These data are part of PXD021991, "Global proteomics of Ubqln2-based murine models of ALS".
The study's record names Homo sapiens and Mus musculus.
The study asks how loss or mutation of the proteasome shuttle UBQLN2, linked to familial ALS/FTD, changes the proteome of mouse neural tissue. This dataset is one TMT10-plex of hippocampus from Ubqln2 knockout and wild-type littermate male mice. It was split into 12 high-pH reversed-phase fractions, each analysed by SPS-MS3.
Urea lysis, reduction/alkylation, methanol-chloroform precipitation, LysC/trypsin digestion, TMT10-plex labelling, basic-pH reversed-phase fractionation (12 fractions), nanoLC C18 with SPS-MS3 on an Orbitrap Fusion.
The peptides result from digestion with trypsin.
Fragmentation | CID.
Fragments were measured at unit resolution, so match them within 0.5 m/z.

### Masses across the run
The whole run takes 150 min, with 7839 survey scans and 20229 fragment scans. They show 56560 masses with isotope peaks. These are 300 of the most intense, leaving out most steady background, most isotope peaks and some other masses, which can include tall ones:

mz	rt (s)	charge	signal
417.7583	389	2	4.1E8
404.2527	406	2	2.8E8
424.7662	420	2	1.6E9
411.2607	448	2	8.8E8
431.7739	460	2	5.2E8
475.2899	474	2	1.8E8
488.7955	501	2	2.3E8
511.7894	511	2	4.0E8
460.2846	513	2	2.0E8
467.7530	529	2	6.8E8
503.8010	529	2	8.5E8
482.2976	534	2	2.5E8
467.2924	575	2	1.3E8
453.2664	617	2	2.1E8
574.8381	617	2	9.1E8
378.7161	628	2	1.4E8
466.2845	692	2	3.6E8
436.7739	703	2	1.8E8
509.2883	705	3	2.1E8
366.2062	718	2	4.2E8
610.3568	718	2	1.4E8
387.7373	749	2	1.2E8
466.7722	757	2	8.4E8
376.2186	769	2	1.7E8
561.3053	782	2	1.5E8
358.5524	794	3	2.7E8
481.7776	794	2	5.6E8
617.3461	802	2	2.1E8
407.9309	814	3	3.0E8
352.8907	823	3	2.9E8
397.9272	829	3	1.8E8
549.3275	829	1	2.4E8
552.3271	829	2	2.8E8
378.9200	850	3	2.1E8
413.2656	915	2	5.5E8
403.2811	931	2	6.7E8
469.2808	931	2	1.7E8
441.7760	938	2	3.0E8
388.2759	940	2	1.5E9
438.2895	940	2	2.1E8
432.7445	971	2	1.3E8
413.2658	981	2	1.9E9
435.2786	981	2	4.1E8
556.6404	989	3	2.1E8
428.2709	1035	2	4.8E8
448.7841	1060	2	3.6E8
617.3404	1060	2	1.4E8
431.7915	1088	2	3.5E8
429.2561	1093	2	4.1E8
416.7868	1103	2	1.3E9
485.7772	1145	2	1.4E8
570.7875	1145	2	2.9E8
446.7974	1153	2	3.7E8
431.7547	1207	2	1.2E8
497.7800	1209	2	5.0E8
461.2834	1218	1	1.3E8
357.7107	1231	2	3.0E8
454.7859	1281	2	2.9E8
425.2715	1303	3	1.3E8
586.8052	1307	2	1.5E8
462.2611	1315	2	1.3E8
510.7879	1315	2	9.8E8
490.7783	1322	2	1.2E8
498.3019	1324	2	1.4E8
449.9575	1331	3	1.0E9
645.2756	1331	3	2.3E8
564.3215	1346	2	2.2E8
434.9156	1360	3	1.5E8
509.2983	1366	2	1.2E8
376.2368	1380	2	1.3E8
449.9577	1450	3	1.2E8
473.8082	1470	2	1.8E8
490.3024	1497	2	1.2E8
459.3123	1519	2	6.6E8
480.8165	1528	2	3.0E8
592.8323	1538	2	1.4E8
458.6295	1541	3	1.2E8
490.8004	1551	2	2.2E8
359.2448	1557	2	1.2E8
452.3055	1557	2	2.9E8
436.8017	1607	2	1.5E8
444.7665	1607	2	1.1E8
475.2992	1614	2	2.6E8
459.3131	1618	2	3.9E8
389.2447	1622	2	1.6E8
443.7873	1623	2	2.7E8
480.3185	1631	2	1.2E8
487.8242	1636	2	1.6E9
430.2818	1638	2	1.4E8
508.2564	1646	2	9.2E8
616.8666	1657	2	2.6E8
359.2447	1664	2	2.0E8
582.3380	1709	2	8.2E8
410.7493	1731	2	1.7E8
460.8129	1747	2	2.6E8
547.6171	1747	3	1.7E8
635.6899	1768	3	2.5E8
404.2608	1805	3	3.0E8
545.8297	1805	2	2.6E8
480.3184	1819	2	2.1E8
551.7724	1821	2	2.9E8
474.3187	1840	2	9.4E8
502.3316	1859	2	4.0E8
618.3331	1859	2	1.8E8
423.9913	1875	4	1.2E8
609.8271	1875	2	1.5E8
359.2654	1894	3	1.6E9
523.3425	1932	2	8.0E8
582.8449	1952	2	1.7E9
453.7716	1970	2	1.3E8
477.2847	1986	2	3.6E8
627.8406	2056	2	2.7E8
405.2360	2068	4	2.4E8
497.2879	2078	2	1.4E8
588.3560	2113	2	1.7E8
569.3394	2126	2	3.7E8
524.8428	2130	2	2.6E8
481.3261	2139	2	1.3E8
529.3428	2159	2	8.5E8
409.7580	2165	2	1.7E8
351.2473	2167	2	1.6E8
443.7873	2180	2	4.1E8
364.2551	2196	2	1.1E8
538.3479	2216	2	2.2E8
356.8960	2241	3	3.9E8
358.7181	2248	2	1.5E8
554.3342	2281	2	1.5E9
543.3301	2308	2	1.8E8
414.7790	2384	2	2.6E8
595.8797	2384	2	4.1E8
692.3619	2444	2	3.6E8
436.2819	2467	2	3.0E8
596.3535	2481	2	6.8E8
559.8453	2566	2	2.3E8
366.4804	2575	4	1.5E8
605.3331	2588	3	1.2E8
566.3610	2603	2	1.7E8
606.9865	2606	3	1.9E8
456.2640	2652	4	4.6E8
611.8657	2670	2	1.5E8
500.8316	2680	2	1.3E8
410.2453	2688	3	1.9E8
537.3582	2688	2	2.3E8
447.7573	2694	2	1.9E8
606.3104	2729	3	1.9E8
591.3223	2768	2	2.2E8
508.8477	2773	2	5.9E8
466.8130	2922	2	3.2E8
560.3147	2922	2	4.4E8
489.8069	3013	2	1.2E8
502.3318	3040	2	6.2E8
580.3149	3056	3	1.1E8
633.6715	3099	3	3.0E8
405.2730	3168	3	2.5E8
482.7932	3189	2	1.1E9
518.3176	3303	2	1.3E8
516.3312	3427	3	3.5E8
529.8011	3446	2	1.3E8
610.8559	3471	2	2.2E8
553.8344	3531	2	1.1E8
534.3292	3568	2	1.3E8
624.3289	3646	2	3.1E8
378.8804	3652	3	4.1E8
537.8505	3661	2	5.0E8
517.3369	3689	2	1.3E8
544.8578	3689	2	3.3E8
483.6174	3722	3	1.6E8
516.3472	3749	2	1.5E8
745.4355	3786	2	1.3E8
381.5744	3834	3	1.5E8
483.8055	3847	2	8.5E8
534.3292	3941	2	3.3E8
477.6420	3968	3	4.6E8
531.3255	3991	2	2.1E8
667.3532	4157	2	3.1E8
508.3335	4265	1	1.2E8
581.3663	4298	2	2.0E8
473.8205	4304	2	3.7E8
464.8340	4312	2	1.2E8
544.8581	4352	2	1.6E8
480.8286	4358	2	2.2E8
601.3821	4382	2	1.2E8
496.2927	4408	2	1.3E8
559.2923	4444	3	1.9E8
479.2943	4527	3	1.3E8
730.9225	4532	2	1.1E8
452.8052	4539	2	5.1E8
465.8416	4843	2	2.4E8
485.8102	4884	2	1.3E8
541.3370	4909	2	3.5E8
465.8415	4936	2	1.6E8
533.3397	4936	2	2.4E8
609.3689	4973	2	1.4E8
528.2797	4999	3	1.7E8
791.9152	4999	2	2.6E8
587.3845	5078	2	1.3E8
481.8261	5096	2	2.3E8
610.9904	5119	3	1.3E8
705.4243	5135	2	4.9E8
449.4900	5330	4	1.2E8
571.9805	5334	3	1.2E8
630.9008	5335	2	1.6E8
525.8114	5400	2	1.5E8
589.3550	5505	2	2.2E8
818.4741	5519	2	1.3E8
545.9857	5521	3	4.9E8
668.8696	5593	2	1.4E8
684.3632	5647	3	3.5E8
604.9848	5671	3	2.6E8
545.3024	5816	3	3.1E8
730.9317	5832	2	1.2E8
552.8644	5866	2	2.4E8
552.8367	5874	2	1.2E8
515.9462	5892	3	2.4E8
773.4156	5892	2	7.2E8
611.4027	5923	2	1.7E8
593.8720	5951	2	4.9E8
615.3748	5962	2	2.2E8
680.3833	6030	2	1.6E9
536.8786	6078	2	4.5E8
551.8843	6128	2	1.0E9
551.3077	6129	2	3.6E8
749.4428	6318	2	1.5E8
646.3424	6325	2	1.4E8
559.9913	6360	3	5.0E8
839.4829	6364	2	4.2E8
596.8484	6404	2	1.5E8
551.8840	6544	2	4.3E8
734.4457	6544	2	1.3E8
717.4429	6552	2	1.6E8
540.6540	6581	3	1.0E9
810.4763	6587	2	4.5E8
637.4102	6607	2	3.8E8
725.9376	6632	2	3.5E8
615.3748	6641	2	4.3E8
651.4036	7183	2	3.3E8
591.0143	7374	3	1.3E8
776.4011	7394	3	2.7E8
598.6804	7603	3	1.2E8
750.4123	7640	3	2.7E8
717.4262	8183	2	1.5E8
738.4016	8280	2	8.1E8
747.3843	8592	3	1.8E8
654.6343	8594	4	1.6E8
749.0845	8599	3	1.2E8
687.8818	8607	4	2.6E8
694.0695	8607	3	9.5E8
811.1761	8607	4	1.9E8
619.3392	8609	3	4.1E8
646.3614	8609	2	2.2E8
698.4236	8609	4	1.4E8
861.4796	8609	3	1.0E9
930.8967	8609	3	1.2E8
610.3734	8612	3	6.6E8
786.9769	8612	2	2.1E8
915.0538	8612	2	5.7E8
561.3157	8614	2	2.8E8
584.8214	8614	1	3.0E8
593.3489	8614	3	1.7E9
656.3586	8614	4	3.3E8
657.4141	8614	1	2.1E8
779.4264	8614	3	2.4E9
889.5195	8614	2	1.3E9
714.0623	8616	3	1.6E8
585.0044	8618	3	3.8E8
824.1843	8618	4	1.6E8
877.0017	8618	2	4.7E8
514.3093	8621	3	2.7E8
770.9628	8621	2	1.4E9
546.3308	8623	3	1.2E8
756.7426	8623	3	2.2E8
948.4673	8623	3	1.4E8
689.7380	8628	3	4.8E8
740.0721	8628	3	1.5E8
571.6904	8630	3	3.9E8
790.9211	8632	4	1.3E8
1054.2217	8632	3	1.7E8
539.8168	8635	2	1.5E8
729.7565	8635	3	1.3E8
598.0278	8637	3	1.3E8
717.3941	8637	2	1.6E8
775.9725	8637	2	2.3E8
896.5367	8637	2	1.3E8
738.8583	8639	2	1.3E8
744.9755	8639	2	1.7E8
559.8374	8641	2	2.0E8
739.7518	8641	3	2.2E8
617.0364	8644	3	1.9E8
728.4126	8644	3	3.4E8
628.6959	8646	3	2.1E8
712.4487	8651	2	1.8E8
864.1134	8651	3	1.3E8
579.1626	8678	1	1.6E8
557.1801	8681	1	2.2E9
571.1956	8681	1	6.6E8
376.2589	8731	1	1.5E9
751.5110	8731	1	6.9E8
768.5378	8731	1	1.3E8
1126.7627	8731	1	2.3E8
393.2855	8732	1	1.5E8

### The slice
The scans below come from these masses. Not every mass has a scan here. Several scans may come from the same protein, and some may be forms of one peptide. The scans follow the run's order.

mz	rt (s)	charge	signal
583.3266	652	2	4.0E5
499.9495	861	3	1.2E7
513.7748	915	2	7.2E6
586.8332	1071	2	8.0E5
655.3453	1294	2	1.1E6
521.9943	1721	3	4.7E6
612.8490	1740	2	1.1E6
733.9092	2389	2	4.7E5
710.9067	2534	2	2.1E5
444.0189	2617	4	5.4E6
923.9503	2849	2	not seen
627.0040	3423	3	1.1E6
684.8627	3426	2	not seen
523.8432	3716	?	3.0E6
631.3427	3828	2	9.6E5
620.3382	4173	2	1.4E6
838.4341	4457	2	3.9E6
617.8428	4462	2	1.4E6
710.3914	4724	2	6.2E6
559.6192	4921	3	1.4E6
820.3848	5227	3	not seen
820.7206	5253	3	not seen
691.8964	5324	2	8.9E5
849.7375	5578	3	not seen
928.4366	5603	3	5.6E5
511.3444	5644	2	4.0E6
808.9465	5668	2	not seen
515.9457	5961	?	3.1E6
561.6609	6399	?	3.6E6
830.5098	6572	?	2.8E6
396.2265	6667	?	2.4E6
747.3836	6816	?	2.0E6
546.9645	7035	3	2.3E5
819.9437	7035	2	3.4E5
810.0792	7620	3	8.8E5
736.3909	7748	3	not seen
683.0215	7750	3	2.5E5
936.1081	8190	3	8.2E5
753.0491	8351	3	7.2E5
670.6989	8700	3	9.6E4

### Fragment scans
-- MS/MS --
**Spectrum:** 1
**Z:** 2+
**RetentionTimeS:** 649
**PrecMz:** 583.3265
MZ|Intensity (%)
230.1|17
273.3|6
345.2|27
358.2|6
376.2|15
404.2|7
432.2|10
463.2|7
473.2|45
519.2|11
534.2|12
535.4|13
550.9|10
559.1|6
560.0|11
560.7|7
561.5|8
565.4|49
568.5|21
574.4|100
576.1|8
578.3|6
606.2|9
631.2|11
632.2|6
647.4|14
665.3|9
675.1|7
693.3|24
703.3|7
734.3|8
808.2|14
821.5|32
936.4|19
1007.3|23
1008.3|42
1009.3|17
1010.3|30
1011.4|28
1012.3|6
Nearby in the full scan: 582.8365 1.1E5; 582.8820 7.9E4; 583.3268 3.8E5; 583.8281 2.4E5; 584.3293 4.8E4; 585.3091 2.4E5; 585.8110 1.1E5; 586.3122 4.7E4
Sequences that fit: {"[+229.1629]-DSSSSPK[+229.1629]": "secure"}
Peak identities: 345.2 is b1; 358.2 is y1-H2O; 376.2 is y1; 404.2 is a2; 432.2 is b2; 473.2 is y2; 519.2 is b3; 574.4 is prec-H2O²⁺; 578.3 is a4; 606.2 is b4; 647.4 is y4; 665.3 is a5; 693.3 is b5; 734.3 is y5; 821.5 is y6

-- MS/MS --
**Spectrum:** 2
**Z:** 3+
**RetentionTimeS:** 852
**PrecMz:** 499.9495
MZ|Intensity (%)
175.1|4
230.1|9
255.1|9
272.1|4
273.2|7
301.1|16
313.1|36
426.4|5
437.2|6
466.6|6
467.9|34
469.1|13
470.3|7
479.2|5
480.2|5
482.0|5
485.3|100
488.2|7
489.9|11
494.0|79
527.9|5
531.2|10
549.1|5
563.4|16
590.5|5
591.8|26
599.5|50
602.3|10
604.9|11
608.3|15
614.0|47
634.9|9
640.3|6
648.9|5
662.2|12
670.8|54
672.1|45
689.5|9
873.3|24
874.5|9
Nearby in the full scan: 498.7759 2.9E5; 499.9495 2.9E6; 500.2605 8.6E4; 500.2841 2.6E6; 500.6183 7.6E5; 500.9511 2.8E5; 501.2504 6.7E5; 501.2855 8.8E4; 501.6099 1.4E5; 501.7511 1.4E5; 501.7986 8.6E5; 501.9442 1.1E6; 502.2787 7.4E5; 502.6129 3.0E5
Sequences that fit: {"[+229.1629]-APARPSSASATPR": "secure"}
Peak identities: 175.1 is y1; 255.1 is y2-NH3; 272.1 is y2; 273.2 is a1; 301.1 is b1; 313.1 is b4²⁺; 437.2 is y9²⁺; 494.0 is prec-H2O³⁺; 527.9 is b9²⁺; 531.2 is y5; 563.4 is b10²⁺; 599.5 is y12²⁺; 602.3 is y6; 604.9 is b11-H2O²⁺; 608.3 is b4-NH3; 614.0 is b11²⁺; 662.2 is b12²⁺; 873.3 is y9; 874.5 is y9+i

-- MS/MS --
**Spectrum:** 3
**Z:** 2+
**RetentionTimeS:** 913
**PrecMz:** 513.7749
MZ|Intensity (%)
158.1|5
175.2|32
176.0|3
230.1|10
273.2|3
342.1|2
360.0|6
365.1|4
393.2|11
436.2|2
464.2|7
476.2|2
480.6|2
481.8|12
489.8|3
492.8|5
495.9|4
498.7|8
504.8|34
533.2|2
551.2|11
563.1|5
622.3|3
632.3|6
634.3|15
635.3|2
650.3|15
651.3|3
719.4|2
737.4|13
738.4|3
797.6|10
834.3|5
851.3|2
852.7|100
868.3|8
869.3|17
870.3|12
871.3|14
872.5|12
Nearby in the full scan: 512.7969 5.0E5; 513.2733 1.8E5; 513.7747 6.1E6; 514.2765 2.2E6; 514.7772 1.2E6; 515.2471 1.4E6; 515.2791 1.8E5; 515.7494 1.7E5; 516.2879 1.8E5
Sequences that fit: {"[+229.1629]-YASVSDR": "secure"}
Peak identities: 158.1 is y1-NH3; 175.2 is y1; 360.0 is y3-NH3; 365.1 is a1; 393.2 is b1; 436.2 is a2; 464.2 is b2; 476.2 is y4; 504.8 is prec-H2O²⁺; 533.2 is b3-H2O; 551.2 is b3; 563.1 is y5; 622.3 is a4; 632.3 is b4-H2O; 634.3 is y6; 635.3 is y6+i; 650.3 is b4; 651.3 is b4+i; 719.4 is b5-H2O; 737.4 is b5; 738.4 is b5+i; 834.3 is b6-H2O

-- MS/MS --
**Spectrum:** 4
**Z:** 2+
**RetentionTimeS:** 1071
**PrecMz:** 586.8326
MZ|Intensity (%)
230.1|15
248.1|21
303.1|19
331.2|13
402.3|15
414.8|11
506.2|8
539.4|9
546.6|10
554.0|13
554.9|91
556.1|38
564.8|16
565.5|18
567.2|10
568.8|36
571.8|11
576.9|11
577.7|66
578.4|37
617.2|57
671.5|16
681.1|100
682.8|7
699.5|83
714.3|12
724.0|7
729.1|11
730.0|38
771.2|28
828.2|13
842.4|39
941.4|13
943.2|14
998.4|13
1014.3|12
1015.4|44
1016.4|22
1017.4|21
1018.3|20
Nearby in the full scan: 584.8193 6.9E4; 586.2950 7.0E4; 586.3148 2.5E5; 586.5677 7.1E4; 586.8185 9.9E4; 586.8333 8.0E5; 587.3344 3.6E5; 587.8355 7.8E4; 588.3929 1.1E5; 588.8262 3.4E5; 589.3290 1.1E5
Sequences that fit: {"[+229.1629]-TASQPGGLGR": "secure"}
Peak identities: 230.1 is y5²⁺; 303.1 is a1; 402.3 is y4 or b2; 556.1 is y6; 577.7 is prec-H2O²⁺; 617.2 is b4; 714.3 is b5; 771.2 is y8; 828.2 is b7; 842.4 is y9; 941.4 is b8; 998.4 is b9

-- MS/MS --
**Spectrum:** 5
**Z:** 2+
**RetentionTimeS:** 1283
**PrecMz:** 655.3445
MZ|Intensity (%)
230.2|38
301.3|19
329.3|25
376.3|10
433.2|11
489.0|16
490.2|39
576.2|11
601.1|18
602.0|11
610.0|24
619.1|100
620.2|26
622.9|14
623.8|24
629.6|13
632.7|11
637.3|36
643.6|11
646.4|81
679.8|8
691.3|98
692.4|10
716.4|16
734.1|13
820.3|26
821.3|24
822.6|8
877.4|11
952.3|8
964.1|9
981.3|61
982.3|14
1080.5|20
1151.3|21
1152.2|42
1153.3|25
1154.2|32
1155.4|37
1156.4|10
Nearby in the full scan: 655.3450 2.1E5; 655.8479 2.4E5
Sequences that fit: {"[+229.1629]-VC[+57.0215]SDEGGK[+229.1629]": "secure"}
Peak identities: 329.3 is b1; 376.3 is y1; 433.2 is y2; 490.2 is y3; 576.2 is b3; 619.1 is y4; 620.2 is y4+i; 646.4 is prec-H2O²⁺; 691.3 is b4; 692.4 is b4+i; 734.1 is y5; 820.3 is b5; 821.3 is y6; 981.3 is y7; 982.3 is y7+i

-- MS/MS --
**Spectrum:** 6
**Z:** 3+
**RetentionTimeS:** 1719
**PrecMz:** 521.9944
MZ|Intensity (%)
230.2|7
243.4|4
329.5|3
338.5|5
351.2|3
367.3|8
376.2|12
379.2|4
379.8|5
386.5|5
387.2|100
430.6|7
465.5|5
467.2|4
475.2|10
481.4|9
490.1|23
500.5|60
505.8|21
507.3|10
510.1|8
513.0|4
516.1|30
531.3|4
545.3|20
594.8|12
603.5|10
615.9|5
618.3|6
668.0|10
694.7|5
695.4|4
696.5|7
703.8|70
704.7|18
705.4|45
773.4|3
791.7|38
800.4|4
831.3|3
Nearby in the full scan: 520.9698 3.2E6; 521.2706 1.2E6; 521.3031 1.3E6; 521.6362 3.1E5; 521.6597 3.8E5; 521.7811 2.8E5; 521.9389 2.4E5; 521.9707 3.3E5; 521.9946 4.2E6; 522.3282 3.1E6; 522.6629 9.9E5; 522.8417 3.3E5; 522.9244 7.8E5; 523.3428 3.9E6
Sequences that fit: {"[+229.1629]-K[+229.1629]ADSTQVK[+229.1629]": "secure"}
Peak identities: 376.2 is y1; 475.2 is y2; 481.4 is b5²⁺; 516.1 is prec-H2O³⁺; 545.3 is b6²⁺; 594.8 is b7²⁺; 603.5 is y3; 791.7 is y5

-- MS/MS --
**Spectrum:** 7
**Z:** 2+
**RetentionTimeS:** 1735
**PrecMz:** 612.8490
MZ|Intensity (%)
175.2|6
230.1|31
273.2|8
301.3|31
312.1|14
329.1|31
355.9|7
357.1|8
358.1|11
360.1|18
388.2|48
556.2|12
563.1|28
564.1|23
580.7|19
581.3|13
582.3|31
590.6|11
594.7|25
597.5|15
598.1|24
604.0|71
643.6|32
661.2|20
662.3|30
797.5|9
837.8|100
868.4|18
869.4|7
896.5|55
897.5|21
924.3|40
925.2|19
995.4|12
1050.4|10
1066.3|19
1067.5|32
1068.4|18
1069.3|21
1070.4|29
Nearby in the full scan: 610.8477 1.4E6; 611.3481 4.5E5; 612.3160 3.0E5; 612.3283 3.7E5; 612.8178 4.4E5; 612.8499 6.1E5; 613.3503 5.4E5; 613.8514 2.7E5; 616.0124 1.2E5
Sequences that fit: {"[+229.1629]-ASPASPGVPGR": "secure"}
Peak identities: 175.2 is y1; 273.2 is a1; 301.3 is b1; 312.1 is y3-NH3; 329.1 is y3; 360.1 is a2; 388.2 is b2; 556.2 is b4; 582.3 is y6; 604.0 is prec-H2O²⁺; 643.6 is b5; 797.5 is b7; 837.8 is y9; 896.5 is b8; 897.5 is b8+i; 924.3 is y10; 925.2 is y10+i; 1050.4 is b10

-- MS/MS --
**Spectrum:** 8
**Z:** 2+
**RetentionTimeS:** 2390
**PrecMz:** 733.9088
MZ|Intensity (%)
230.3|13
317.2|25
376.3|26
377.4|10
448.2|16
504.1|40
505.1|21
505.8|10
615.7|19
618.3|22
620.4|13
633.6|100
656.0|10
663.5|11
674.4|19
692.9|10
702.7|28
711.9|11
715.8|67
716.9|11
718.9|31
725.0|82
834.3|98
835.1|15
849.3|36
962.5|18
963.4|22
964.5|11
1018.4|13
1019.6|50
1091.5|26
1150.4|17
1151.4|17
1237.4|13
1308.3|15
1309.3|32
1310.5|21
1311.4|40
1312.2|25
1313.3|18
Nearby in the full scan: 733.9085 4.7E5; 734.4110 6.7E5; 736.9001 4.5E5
Sequences that fit: {"[+229.1629]-SSTLTDEGAK[+229.1629]": "secure"}
Peak identities: 317.2 is b1; 376.3 is y1; 504.1 is y3; 618.3 is b4; 633.6 is y4; 725.0 is prec-H2O²⁺; 834.3 is b6; 835.1 is b6+i; 849.3 is y6; 962.5 is y7; 963.4 is b7; 964.5 is b7+i; 1091.5 is b9; 1150.4 is y9

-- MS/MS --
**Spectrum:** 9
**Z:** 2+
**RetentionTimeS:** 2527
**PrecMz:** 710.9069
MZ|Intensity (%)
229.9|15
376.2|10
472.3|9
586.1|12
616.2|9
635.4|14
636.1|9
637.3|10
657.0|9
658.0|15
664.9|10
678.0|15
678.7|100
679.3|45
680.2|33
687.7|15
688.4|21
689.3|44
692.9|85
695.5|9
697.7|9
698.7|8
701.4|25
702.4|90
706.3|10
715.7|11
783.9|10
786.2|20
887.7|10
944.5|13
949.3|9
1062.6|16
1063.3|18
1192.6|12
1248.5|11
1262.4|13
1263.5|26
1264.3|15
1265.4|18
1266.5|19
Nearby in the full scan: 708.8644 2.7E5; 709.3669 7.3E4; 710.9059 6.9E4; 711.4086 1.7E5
Sequences that fit: {"[+229.1629]-ELNEATGTK[+229.1629]": "secure"}
Peak identities: 376.2 is y1; 472.3 is b2; 635.4 is y4; 688.4 is y5-H2O; 689.3 is y5-NH3; 706.3 is y5; 944.5 is b7; 1062.6 is y8

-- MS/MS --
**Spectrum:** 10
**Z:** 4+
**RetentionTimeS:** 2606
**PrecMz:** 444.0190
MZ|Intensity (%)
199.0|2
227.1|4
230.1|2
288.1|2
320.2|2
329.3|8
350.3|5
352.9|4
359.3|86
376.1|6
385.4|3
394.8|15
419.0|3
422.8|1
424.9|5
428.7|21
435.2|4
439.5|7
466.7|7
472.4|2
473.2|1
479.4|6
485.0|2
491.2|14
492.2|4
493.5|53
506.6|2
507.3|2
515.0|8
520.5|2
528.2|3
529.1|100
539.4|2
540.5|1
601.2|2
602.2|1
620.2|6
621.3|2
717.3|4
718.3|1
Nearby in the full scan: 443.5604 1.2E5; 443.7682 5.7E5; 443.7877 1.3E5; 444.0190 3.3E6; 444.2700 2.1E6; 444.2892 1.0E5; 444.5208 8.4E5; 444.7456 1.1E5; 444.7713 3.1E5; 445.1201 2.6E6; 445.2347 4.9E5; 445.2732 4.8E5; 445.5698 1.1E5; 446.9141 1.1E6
Sequences that fit: {"[+229.1629]-RHLLVHAPEDK[+229.1629]": "secure"}
Peak identities: 329.3 is b6³⁺; 359.3 is y4²⁺ or y1-NH3; 376.1 is y1; 394.8 is y5²⁺; 424.9 is b5²⁺; 428.7 is b9³⁺; 491.2 is y2; 492.2 is y2+i; 493.5 is b6²⁺; 529.1 is b7²⁺; 620.2 is y3; 621.3 is y3+i; 717.3 is y4; 718.3 is y4+i

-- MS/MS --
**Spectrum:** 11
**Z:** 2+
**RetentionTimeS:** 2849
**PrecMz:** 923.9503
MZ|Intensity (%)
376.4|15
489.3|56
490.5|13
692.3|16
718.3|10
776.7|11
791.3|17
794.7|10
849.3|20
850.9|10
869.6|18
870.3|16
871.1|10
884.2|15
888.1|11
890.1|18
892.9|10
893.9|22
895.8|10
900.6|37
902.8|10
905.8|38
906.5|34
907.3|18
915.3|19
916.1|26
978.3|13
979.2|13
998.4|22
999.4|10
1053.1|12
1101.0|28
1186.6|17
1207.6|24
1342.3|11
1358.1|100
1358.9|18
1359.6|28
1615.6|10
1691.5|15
Sequences that fit: {"[+229.1629]-SYC[+57.0215]NDQ[+0.9840]STGDIK[+229.1629]": "favoured", "[+229.1629]-SYC[+57.0215]N[+0.9840]DQSTGDIK[+229.1629]": "outside chance"}
Peak identities under the best match: 376.4 is y1; 489.3 is y2; 490.5 is y2+i; 849.3 is y6; 869.6 is b5; 915.3 is prec-H2O²⁺; 998.4 is b6; 999.4 is b6+i; 1186.6 is b8; 1207.6 is y9

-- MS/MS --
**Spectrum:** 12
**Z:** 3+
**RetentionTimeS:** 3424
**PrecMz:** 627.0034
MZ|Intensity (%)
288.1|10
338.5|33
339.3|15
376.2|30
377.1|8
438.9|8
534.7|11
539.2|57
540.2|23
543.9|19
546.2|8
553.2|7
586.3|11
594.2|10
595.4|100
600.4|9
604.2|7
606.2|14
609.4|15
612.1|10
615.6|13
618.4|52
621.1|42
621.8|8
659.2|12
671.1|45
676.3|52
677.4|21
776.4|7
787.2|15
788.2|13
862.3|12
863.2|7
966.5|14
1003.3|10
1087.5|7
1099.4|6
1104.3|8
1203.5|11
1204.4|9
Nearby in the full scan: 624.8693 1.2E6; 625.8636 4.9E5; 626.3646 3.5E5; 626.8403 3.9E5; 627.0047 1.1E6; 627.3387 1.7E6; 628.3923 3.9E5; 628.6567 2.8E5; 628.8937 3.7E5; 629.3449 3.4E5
Sequences that fit: {"[+229.1629]-DNSLQSETVHYK[+229.1629]": "secure"}
Peak identities: 338.5 is y3²⁺; 376.2 is y1; 377.1 is y1+i; 438.9 is y5²⁺; 539.2 is y2; 540.2 is y2+i; 543.9 is b8-H2O²⁺; 546.2 is b3; 553.2 is b8²⁺; 621.1 is prec-H2O³⁺; 659.2 is b4; 671.1 is b10²⁺; 676.3 is y3; 677.4 is y3+i; 787.2 is b5; 1003.3 is b7; 1087.5 is b8-NH3; 1104.3 is b8; 1203.5 is b9; 1204.4 is b9+i

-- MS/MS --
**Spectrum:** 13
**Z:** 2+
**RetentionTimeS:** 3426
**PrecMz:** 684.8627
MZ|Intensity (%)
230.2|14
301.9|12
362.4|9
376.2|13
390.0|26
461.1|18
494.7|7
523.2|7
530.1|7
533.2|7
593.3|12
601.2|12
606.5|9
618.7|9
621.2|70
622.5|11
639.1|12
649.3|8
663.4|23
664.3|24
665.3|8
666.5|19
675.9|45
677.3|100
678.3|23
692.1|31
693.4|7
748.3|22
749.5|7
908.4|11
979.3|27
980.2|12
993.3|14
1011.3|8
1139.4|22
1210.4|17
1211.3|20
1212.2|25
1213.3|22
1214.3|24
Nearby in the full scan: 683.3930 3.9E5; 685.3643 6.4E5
Sequences that fit: {"[+229.1629]-C[+57.0215]AC[+57.0215]APGFK[+229.1629]": "secure"}
Peak identities: 376.2 is y1; 390.0 is b1; 461.1 is b2; 523.2 is y2; 593.3 is a3; 621.2 is b3; 675.9 is prec-H2O²⁺; 677.3 is y4; 678.3 is y4+i; 692.1 is b4; 748.3 is y5; 749.5 is y5+i; 908.4 is y6; 979.3 is y7; 980.2 is y7+i; 993.3 is b7

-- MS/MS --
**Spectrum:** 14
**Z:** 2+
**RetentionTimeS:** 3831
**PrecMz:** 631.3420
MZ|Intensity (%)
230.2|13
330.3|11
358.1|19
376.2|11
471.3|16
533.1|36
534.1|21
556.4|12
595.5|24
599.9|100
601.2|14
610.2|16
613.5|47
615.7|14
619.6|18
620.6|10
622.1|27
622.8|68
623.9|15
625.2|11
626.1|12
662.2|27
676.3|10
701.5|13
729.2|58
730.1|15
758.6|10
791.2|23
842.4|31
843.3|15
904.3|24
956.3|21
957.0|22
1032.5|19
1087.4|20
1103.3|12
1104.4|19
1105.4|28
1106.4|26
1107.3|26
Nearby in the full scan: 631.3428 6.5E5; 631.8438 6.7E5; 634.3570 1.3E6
Sequences that fit: {"[+229.1629]-QLEEINMR": "secure"}
Peak identities: 330.3 is a1; 358.1 is b1; 471.3 is b2; 533.1 is y4; 599.9 is b3; 622.1 is prec-H2O²⁺; 662.2 is y5; 729.2 is b4; 730.1 is b4+i; 791.2 is y6; 842.4 is b5; 843.3 is b5+i; 904.3 is y7; 956.3 is b6; 1087.4 is b7

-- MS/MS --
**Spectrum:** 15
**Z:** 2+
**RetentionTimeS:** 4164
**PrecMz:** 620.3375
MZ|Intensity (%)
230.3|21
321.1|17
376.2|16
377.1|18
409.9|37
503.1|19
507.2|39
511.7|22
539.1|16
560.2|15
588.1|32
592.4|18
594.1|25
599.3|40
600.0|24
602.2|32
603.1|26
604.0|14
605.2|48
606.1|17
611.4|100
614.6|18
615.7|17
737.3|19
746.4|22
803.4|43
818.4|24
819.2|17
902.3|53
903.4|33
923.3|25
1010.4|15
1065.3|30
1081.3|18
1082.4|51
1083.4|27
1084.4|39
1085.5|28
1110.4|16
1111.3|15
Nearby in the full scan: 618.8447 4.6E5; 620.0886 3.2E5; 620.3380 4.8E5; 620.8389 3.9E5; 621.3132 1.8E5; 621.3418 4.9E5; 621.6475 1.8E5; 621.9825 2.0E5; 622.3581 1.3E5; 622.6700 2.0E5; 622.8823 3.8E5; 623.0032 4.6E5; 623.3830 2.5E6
Sequences that fit: {"[+229.1629]-SSVGWGVYR": "secure"}
Peak identities: 321.1 is y2-NH3; 376.2 is a2; 503.1 is b3; 560.2 is b4; 611.4 is prec-H2O²⁺; 737.3 is y6; 746.4 is b5; 803.4 is b6; 902.3 is b7; 903.4 is b7+i; 923.3 is y8; 1065.3 is b8

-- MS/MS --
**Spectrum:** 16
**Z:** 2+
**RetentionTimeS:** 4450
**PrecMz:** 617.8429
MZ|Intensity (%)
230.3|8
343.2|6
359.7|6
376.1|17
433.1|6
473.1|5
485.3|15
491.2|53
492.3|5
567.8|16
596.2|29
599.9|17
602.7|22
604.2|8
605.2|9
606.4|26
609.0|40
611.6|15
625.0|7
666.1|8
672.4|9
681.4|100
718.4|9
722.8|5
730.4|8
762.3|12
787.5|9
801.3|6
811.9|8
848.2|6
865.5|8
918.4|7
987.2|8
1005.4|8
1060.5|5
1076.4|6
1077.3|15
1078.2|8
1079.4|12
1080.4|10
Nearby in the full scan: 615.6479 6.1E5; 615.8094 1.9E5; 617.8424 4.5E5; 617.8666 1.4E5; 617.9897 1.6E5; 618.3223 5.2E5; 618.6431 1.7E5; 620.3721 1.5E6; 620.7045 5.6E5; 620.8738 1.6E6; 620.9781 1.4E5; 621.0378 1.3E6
Sequences that fit: {"[+229.1629]-SMSLNIGGAR": "probable"}
Peak identities: 343.2 is y4-NH3; 473.1 is y5; 609.0 is prec-H2O²⁺; 762.3 is b5; 787.5 is y8; 918.4 is y9; 1060.5 is b9

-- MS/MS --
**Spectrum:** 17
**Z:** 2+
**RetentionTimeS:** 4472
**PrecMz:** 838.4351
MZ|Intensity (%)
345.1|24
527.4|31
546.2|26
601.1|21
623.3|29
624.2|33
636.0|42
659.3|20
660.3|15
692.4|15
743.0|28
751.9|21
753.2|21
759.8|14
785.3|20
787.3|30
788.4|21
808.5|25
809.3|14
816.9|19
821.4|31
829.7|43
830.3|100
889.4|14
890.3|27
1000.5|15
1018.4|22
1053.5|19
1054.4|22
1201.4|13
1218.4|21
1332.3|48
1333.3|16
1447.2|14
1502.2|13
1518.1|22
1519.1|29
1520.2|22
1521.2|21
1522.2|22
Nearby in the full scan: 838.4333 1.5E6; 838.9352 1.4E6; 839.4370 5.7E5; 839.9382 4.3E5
Sequences that fit: {"[+229.1629]-DNSIQHEFSLTR": "secure"}
Peak identities: 345.1 is b1; 527.4 is b7²⁺; 546.2 is b3; 623.3 is y5; 659.3 is b4; 787.3 is b5; 829.7 is prec-H2O²⁺; 830.3 is prec-NH3²⁺; 889.4 is y7; 1053.5 is b7

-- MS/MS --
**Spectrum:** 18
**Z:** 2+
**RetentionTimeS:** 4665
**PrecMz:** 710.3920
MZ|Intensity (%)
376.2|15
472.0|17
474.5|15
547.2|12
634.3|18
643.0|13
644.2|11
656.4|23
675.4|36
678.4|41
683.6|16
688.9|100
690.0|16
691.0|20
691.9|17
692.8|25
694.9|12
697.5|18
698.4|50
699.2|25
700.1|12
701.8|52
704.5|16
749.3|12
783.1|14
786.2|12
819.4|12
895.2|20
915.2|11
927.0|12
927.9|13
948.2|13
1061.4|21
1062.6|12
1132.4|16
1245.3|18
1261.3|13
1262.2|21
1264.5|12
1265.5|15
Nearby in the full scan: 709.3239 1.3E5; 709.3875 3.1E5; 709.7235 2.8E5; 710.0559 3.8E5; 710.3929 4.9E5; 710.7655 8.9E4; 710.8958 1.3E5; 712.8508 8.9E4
Sequences that fit: {"[+229.1629]-EFQGQEAILR": "secure"}
Peak identities: 472.0 is y4; 634.3 is b3; 691.0 is b4; 786.2 is y7; 819.4 is b5; 948.2 is b6; 1061.4 is y9; 1132.4 is b8; 1245.3 is b9

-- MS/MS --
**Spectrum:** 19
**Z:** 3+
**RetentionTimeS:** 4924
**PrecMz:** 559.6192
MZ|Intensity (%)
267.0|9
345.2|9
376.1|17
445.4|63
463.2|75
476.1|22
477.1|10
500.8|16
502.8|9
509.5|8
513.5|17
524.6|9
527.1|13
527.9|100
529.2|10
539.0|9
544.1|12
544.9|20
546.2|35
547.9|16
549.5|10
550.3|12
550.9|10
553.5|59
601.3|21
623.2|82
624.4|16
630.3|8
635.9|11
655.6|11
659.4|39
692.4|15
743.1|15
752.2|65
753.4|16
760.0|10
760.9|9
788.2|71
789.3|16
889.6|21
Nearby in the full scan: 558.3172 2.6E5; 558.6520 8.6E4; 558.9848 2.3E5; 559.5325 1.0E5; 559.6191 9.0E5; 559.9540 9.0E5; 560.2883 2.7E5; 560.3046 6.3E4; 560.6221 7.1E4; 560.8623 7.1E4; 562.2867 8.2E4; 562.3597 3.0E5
Against scan 17, the neutral mass is about 0.98 Da heavier. The peaks in common include that scan's b1, b3, b4, b7²⁺ and y5.
Sequences that fit: {"[+229.1629]-DNSIQ[+0.9840]HEFSLTR": "secure"}
Peak identities: 345.2 is b1; 445.4 is y7²⁺; 463.2 is b6²⁺; 476.1 is y4; 509.5 is y8²⁺; 527.9 is b7²⁺; 529.2 is b3-NH3; 546.2 is b3; 553.5 is prec-H2O³⁺; 623.2 is y5; 624.4 is y5+i; 635.9 is b9-H2O²⁺; 659.4 is b4; 692.4 is b10-H2O²⁺; 752.2 is y6; 753.4 is y6+i; 788.2 is b5; 789.3 is b5+i

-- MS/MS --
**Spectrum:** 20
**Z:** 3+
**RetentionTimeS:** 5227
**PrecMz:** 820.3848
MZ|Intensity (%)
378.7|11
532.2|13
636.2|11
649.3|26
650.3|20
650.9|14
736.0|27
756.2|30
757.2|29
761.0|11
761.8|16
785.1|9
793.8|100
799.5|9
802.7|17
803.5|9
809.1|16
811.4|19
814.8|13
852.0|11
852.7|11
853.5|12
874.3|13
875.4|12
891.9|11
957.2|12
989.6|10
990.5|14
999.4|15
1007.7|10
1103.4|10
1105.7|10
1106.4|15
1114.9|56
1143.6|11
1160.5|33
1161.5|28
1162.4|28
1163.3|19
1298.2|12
Sequences that fit: {"[+229.1629]-HNC[+57.0215]DFC[+57.0215]VHGNDITLTVDGR": "secure"}
Peak identities: 378.7 is b4²⁺; 532.2 is b6²⁺; 649.3 is y12²⁺; 736.0 is b10²⁺; 756.2 is b4; 793.8 is b11²⁺; 852.7 is y15²⁺; 874.3 is y8; 957.2 is b14²⁺; 1007.7 is b15²⁺; 1103.4 is y10; 1114.9 is b17²⁺; 1160.5 is y11; 1161.5 is y11+i; 1162.4 is b7; 1163.3 is b7+i

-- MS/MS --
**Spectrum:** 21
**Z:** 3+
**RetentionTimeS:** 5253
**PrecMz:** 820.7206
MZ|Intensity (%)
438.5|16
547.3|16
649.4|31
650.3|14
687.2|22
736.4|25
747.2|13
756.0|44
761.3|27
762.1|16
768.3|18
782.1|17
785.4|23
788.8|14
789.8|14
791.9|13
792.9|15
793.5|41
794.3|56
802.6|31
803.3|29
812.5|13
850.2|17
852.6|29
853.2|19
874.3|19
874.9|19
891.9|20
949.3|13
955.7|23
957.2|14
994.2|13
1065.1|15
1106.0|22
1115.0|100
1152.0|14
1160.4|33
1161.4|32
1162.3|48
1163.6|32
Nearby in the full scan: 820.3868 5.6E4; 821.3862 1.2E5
Sequences that fit: {"[+229.1629]-HNC[+57.0215]DFC[+57.0215]VHGNDITLTVDGR as its M+1 isotope": "probable"}
Peak identities: 547.3 is y5; 649.4 is y12²⁺; 761.3 is y7; 793.5 is b11²⁺; 850.2 is b12²⁺; 852.6 is y15²⁺; 874.3 is y8; 957.2 is b14²⁺; 1115.0 is b17²⁺; 1160.4 is y11; 1162.3 is b7

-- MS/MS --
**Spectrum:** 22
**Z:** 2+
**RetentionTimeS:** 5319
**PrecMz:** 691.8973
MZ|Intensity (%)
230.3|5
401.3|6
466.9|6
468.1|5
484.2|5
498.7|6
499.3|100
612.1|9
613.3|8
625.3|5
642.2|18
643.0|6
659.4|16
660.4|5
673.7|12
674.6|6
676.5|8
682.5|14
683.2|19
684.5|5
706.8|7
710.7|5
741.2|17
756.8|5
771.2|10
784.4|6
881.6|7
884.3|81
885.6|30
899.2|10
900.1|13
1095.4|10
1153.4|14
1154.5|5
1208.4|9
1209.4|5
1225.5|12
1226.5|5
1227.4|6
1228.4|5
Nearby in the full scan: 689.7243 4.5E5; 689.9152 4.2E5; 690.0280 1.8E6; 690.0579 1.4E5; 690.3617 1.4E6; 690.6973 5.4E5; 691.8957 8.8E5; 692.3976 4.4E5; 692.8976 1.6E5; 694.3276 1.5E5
Sequences that fit: {"[+229.1629]-PGDLESAPVLR": "secure"}
Peak identities: 484.2 is y4; 612.1 is b4; 625.3 is y6-NH3; 642.2 is y6; 643.0 is y6+i; 682.5 is prec-H2O²⁺; 741.2 is b5; 771.2 is y7; 884.3 is y8; 899.2 is b7; 1095.4 is b9; 1208.4 is b10; 1209.4 is b10+i

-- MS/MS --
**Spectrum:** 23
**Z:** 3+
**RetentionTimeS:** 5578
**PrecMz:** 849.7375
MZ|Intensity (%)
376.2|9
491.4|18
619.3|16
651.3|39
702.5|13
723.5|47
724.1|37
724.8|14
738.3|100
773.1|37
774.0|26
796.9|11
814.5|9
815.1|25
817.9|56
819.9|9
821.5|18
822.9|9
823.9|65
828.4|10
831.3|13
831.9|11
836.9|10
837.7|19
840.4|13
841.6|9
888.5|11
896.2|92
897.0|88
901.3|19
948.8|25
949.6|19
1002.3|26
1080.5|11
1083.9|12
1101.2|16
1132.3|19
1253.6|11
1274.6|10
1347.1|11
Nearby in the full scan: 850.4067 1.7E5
Sequences that fit: {"[+229.1629]-GESDSYTYSQVVTYSC[+57.0215]DK[+229.1629]": "secure"}
Peak identities: 376.2 is y1; 491.4 is y2; 651.3 is y3; 723.5 is b11²⁺; 738.3 is y4; 773.1 is b12²⁺; 823.9 is b13²⁺; 831.3 is y12-H2O²⁺; 840.4 is y12²⁺; 896.2 is b14-H2O²⁺; 901.3 is y5; 948.8 is b15²⁺; 1002.3 is y6; 1101.2 is y7; 1132.3 is b8

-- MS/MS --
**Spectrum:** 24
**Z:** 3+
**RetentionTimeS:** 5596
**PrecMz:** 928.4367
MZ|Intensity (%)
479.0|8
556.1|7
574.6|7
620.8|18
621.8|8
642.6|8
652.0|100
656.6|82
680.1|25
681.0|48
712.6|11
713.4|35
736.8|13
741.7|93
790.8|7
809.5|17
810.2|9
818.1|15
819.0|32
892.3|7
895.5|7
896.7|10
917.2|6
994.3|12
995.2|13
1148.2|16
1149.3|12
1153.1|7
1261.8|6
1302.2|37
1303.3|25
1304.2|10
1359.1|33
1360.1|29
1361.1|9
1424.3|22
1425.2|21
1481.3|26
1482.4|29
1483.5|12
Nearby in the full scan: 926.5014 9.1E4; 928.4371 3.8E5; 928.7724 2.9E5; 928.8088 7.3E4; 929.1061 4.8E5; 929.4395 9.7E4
Sequences that fit: {"[+229.1629]-THC[+57.0215]LELQEALGPGPGPTSDDGC[+57.0215]SR": "probable"}
Peak identities: 479.0 is y4; 556.1 is b7²⁺; 574.6 is y11²⁺; 620.8 is b8²⁺; 642.6 is y13-H2O²⁺; 652.0 is y13²⁺; 656.6 is b9²⁺; 680.1 is y14²⁺; 712.6 is b10²⁺; 736.8 is y15²⁺; 741.7 is b11²⁺; 809.5 is b13-H2O²⁺; 818.1 is b13²⁺ or y23³⁺; 895.5 is b15²⁺; 994.3 is b17²⁺ or y9; 1148.2 is y11; 1149.3 is y11+i; 1153.1 is b20²⁺; 1261.8 is b22²⁺; 1302.2 is y13; 1303.3 is y13+i; 1359.1 is y14; 1360.1 is y14+i; 1424.3 is b10; 1425.2 is b10+i

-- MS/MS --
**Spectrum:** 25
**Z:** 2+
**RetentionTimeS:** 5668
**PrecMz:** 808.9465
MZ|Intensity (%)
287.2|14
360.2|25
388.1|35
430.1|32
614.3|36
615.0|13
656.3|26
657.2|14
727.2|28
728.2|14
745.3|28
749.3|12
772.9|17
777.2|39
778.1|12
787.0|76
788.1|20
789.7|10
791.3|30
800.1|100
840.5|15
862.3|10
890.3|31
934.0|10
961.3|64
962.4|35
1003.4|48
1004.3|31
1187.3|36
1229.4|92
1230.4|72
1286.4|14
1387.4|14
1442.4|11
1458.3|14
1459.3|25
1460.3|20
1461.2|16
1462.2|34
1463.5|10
Sequences that fit: {"[+229.1629]-GTPEYLAPEVVGR": "secure"}
Peak identities: 287.2 is b1; 360.2 is a2; 388.1 is b2; 430.1 is y4; 614.3 is b4; 615.0 is y11²⁺; 656.3 is y6; 657.2 is y6+i; 727.2 is y7; 728.2 is y7+i; 749.3 is a5; 777.2 is b5; 778.1 is b5+i; 800.1 is prec-H2O²⁺; 840.5 is y8; 862.3 is a6; 890.3 is b6; 961.3 is b7; 962.4 is b7+i; 1003.4 is y9; 1004.3 is y9+i; 1187.3 is b9; 1229.4 is y11; 1230.4 is y11+i; 1286.4 is b10; 1442.4 is b12

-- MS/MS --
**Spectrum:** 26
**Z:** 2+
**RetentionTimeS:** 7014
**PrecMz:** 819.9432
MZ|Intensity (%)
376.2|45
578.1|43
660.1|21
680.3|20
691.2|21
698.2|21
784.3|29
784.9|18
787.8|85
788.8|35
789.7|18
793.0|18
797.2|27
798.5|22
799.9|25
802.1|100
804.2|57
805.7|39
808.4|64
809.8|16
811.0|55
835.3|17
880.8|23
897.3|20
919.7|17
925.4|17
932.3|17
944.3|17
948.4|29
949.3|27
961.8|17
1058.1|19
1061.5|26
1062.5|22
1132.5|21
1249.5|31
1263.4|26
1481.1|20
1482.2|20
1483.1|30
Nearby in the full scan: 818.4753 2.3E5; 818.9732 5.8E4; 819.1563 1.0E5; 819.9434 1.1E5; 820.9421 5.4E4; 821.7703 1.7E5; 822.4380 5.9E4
Sequences that fit: {"[+229.1629]-C[+57.0215]GMILQEAMK[+229.1629]": "secure"}
Peak identities: 376.2 is y1; 578.1 is b3; 691.2 is b4; 804.2 is b5; 811.0 is prec-H2O²⁺; 835.3 is y5; 932.3 is b6; 948.4 is y6; 1061.5 is y7; 1132.5 is b8; 1249.5 is y9; 1263.4 is b9

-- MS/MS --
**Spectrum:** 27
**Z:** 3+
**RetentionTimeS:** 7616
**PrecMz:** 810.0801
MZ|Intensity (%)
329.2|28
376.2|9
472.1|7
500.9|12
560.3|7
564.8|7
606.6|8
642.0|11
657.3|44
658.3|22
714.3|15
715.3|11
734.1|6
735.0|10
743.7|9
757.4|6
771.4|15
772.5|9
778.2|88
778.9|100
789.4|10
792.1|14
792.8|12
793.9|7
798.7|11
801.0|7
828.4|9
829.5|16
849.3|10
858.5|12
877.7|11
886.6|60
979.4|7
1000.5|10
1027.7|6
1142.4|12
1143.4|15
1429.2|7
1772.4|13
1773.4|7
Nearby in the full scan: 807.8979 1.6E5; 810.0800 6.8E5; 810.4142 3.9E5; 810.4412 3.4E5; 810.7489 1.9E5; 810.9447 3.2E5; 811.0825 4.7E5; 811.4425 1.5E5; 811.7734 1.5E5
Sequences that fit: {"[+229.1629]-LGGLDYMYSAQGN[+0.9840]GGGPPSK[+229.1629]": "probable"}
Peak identities: 329.2 is y4²⁺; 376.2 is y1; 472.1 is y8²⁺; 500.9 is y9²⁺; 560.3 is y3; 564.8 is y10²⁺; 642.0 is b10-H2O²⁺; 657.3 is y4; 658.3 is y4+i; 714.3 is y5; 734.1 is b12-H2O²⁺; 743.7 is b12²⁺; 771.4 is y6; 772.5 is y6+i; 801.0 is b13²⁺; 828.4 is y7; 829.5 is b14²⁺; 886.6 is b16²⁺; 979.4 is b7; 1000.5 is y9; 1142.4 is b8

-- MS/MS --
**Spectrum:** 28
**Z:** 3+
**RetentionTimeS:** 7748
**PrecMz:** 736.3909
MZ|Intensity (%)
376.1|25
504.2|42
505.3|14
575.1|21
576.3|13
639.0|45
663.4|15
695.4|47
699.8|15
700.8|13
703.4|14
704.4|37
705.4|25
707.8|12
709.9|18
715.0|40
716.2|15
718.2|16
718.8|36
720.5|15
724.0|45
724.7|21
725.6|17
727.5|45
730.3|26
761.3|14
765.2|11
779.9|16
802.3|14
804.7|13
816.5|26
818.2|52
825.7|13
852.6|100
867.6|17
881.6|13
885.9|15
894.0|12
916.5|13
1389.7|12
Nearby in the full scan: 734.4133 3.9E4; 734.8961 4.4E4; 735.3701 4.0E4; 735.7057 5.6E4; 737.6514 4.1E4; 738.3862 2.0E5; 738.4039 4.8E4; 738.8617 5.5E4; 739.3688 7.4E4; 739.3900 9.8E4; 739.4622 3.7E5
Sequences that fit: {"[+229.1629]-QSPSTC[+57.0215]SEGLLGWAQK[+229.1629]": "probable"}
Peak identities: 376.1 is y1; 504.2 is y2; 505.3 is y2+i; 639.0 is b10²⁺; 695.4 is b11²⁺; 715.0 is b12-H2O²⁺; 724.0 is b12²⁺; 730.3 is b5; 761.3 is y4; 818.2 is y5; 852.6 is b14²⁺; 916.5 is b15²⁺ or y15-H2O²⁺; 1389.7 is b11

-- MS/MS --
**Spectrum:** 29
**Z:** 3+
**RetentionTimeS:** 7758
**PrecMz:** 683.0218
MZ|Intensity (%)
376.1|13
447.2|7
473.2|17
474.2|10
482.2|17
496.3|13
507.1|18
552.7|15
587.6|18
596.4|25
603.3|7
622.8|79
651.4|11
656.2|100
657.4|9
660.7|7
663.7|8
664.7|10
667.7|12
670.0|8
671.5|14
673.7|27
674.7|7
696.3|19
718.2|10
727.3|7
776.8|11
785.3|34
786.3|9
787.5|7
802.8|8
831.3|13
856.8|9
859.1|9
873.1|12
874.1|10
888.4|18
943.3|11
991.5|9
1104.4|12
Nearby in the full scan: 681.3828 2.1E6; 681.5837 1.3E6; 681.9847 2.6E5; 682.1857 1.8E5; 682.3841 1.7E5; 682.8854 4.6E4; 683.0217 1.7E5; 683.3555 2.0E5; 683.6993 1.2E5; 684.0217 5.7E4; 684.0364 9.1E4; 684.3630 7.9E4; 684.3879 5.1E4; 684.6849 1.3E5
Sequences that fit: {"[+229.1629]-NFVQLC[+57.0215]LSAEPSEAPR": "probable"}
Peak identities: 473.2 is b2-H2O; 596.4 is b8²⁺; 622.8 is b9-H2O²⁺; 656.2 is y6; 696.3 is b10²⁺; 718.2 is b4; 785.3 is y7; 786.3 is y7+i; 831.3 is b5; 888.4 is b14²⁺; 943.3 is y9; 991.5 is b6; 1104.4 is b7

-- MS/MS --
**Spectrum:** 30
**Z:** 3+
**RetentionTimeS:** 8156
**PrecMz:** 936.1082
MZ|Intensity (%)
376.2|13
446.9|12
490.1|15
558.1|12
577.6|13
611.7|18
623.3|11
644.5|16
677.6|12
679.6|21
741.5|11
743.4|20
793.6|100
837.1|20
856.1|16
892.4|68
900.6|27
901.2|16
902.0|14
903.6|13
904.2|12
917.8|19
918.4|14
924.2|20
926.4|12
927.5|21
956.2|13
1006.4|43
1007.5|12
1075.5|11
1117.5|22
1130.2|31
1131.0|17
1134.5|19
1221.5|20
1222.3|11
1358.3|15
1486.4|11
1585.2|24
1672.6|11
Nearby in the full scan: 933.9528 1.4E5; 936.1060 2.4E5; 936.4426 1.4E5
Sequences that fit: {"[+229.1629]-DEGDYFC[+57.0215]ELQVSGANPMSSNK[+229.1629]": "secure"}
Peak identities: 376.2 is y1; 446.9 is y6²⁺; 490.1 is y2; 611.7 is y10²⁺; 623.3 is b8²⁺; 679.6 is b9²⁺; 793.6 is b11²⁺; 837.1 is b12²⁺ or y14-H2O²⁺; 892.4 is y6; 900.6 is b14²⁺; 926.4 is y15²⁺; 956.2 is b6; 1006.4 is y7 or b16²⁺; 1117.5 is y9-NH3; 1134.5 is y9; 1221.5 is y10; 1222.3 is y10+i; 1358.3 is b9; 1486.4 is b10; 1672.6 is b12

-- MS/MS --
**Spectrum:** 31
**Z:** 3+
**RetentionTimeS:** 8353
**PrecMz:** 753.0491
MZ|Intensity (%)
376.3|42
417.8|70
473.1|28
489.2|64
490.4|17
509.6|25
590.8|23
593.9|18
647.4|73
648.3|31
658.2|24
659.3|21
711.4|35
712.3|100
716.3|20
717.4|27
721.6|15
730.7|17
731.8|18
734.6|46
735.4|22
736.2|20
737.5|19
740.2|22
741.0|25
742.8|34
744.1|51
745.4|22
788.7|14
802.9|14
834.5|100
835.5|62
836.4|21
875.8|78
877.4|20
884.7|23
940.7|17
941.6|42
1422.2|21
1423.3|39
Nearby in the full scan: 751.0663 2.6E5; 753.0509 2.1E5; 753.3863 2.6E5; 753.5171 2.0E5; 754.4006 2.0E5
Sequences that fit: no reliable match

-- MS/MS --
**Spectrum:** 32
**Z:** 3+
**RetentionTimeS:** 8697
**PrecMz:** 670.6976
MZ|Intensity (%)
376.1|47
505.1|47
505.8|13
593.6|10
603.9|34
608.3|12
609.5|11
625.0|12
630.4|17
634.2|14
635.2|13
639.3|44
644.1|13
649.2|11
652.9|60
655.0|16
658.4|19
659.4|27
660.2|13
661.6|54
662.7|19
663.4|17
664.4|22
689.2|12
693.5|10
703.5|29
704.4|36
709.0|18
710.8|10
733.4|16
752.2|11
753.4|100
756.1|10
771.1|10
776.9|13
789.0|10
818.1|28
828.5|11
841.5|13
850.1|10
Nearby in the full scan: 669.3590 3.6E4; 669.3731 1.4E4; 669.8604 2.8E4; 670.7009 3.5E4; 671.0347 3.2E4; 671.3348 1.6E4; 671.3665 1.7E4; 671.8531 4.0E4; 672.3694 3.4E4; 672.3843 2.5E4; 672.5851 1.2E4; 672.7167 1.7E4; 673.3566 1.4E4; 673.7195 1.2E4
Sequences that fit: no peptide assigned

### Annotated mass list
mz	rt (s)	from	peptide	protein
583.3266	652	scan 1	[+229.1629]-DSSSSPK[+229.1629]	Megf10
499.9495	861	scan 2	[+229.1629]-APARPSSASATPR	Map1s
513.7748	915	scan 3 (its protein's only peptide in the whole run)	[+229.1629]-YASVSDR	Washc5 (rests on one peptide)
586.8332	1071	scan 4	[+229.1629]-TASQPGGLGR	Cacna1h
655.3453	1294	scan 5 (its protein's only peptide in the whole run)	[+229.1629]-VC[+57.0215]SDEGGK[+229.1629]	Vps9d1 (rests on one peptide)
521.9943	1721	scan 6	[+229.1629]-K[+229.1629]ADSTQVK[+229.1629]	Igf2r
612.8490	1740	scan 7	[+229.1629]-ASPASPGVPGR	Cacna1h
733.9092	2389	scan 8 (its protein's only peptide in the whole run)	[+229.1629]-SSTLTDEGAK[+229.1629]	Arid1a (rests on one peptide)
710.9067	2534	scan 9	[+229.1629]-ELNEATGTK[+229.1629]	Rtn4
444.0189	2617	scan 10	[+229.1629]-RHLLVHAPEDK[+229.1629]	Acly
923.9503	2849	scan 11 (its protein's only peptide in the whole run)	[+229.1629]-SYC[+57.0215]NDQ[+0.9840]STGDIK[+229.1629] (site uncertain)	Hprt1 (rests on one peptide)
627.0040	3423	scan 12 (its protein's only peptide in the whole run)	[+229.1629]-DNSLQSETVHYK[+229.1629]	Rnf157 (rests on one peptide)
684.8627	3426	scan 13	[+229.1629]-C[+57.0215]AC[+57.0215]APGFK[+229.1629]	Megf10
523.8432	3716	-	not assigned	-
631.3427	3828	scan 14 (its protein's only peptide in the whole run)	[+229.1629]-QLEEINMR	Amn1 (rests on one peptide)
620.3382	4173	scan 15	[+229.1629]-SSVGWGVYR	Arhgef17
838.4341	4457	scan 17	[+229.1629]-DNSIQHEFSLTR	Thy1
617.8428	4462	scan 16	[+229.1629]-SMSLNIGGAR	Pi4ka
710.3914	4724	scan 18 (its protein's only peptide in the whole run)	[+229.1629]-EFQGQEAILR	Fam184a (rests on one peptide)
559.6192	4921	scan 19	[+229.1629]-DNSIQ[+0.9840]HEFSLTR	Thy1
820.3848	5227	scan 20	[+229.1629]-HNC[+57.0215]DFC[+57.0215]VHGNDITLTVDGR	Pcyt2
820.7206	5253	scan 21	[+229.1629]-HNC[+57.0215]DFC[+57.0215]VHGNDITLTVDGR as its M+1 isotope	Pcyt2
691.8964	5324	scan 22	[+229.1629]-PGDLESAPVLR	Igf2r
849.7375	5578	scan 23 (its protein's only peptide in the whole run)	[+229.1629]-GESDSYTYSQVVTYSC[+57.0215]DK[+229.1629]	Cd55 (rests on one peptide)
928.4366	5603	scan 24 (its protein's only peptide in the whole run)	[+229.1629]-THC[+57.0215]LELQEALGPGPGPTSDDGC[+57.0215]SR	Pnkd (rests on one peptide)
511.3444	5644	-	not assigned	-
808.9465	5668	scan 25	[+229.1629]-GTPEYLAPEVVGR	Camkv
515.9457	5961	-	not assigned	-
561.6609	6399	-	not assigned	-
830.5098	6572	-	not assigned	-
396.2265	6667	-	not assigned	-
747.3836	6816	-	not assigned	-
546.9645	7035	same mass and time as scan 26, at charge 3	[+229.1629]-C[+57.0215]GMILQEAMK[+229.1629]	Pi4ka
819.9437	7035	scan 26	[+229.1629]-C[+57.0215]GMILQEAMK[+229.1629]	Pi4ka
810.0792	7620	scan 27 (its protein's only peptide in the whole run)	[+229.1629]-LGGLDYMYSAQGN[+0.9840]GGGPPSK[+229.1629]	Scyl1 (rests on one peptide)
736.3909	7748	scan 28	[+229.1629]-QSPSTC[+57.0215]SEGLLGWAQK[+229.1629]	Tnks1bp1
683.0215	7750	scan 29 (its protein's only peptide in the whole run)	[+229.1629]-NFVQLC[+57.0215]LSAEPSEAPR	Adgrb2 (rests on one peptide)
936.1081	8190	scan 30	[+229.1629]-DEGDYFC[+57.0215]ELQVSGANPMSSNK[+229.1629]	Thy1
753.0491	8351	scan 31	not assigned	-
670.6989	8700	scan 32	not assigned	-

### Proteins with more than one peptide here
- Scans 1 and 13: 2 peptides of Multiple epidermal growth factor-like domains protein 10 (Megf10, Q6DIB5). These scans cover residues 428-435 and 1118-1124 of its 1147 residues.
- Scans 4 and 7: 2 peptides of Voltage-dependent T-type calcium channel subunit alpha-1H (Cacna1h, O88427). These scans cover residues 28-38 and 765-774 of its 2365 residues.
- Scans 6 and 22: 2 peptides of Cation-independent mannose-6-phosphate receptor (Igf2r, Q07113). These scans cover residues 381-388 and 582-592 of its 2483 residues.
- Scans 16 and 26: 2 peptides of Phosphatidylinositol 4-kinase alpha (Pi4ka, E9Q3L2). These scans cover residues 1064-1073 and 1330-1339 of its 2105 residues.
- Scans 17, 19 and 30: 2 peptides of Thy-1 membrane glycoprotein (Thy1, P01831). These scans cover residues 46-57 and 99-119 of its 162 residues.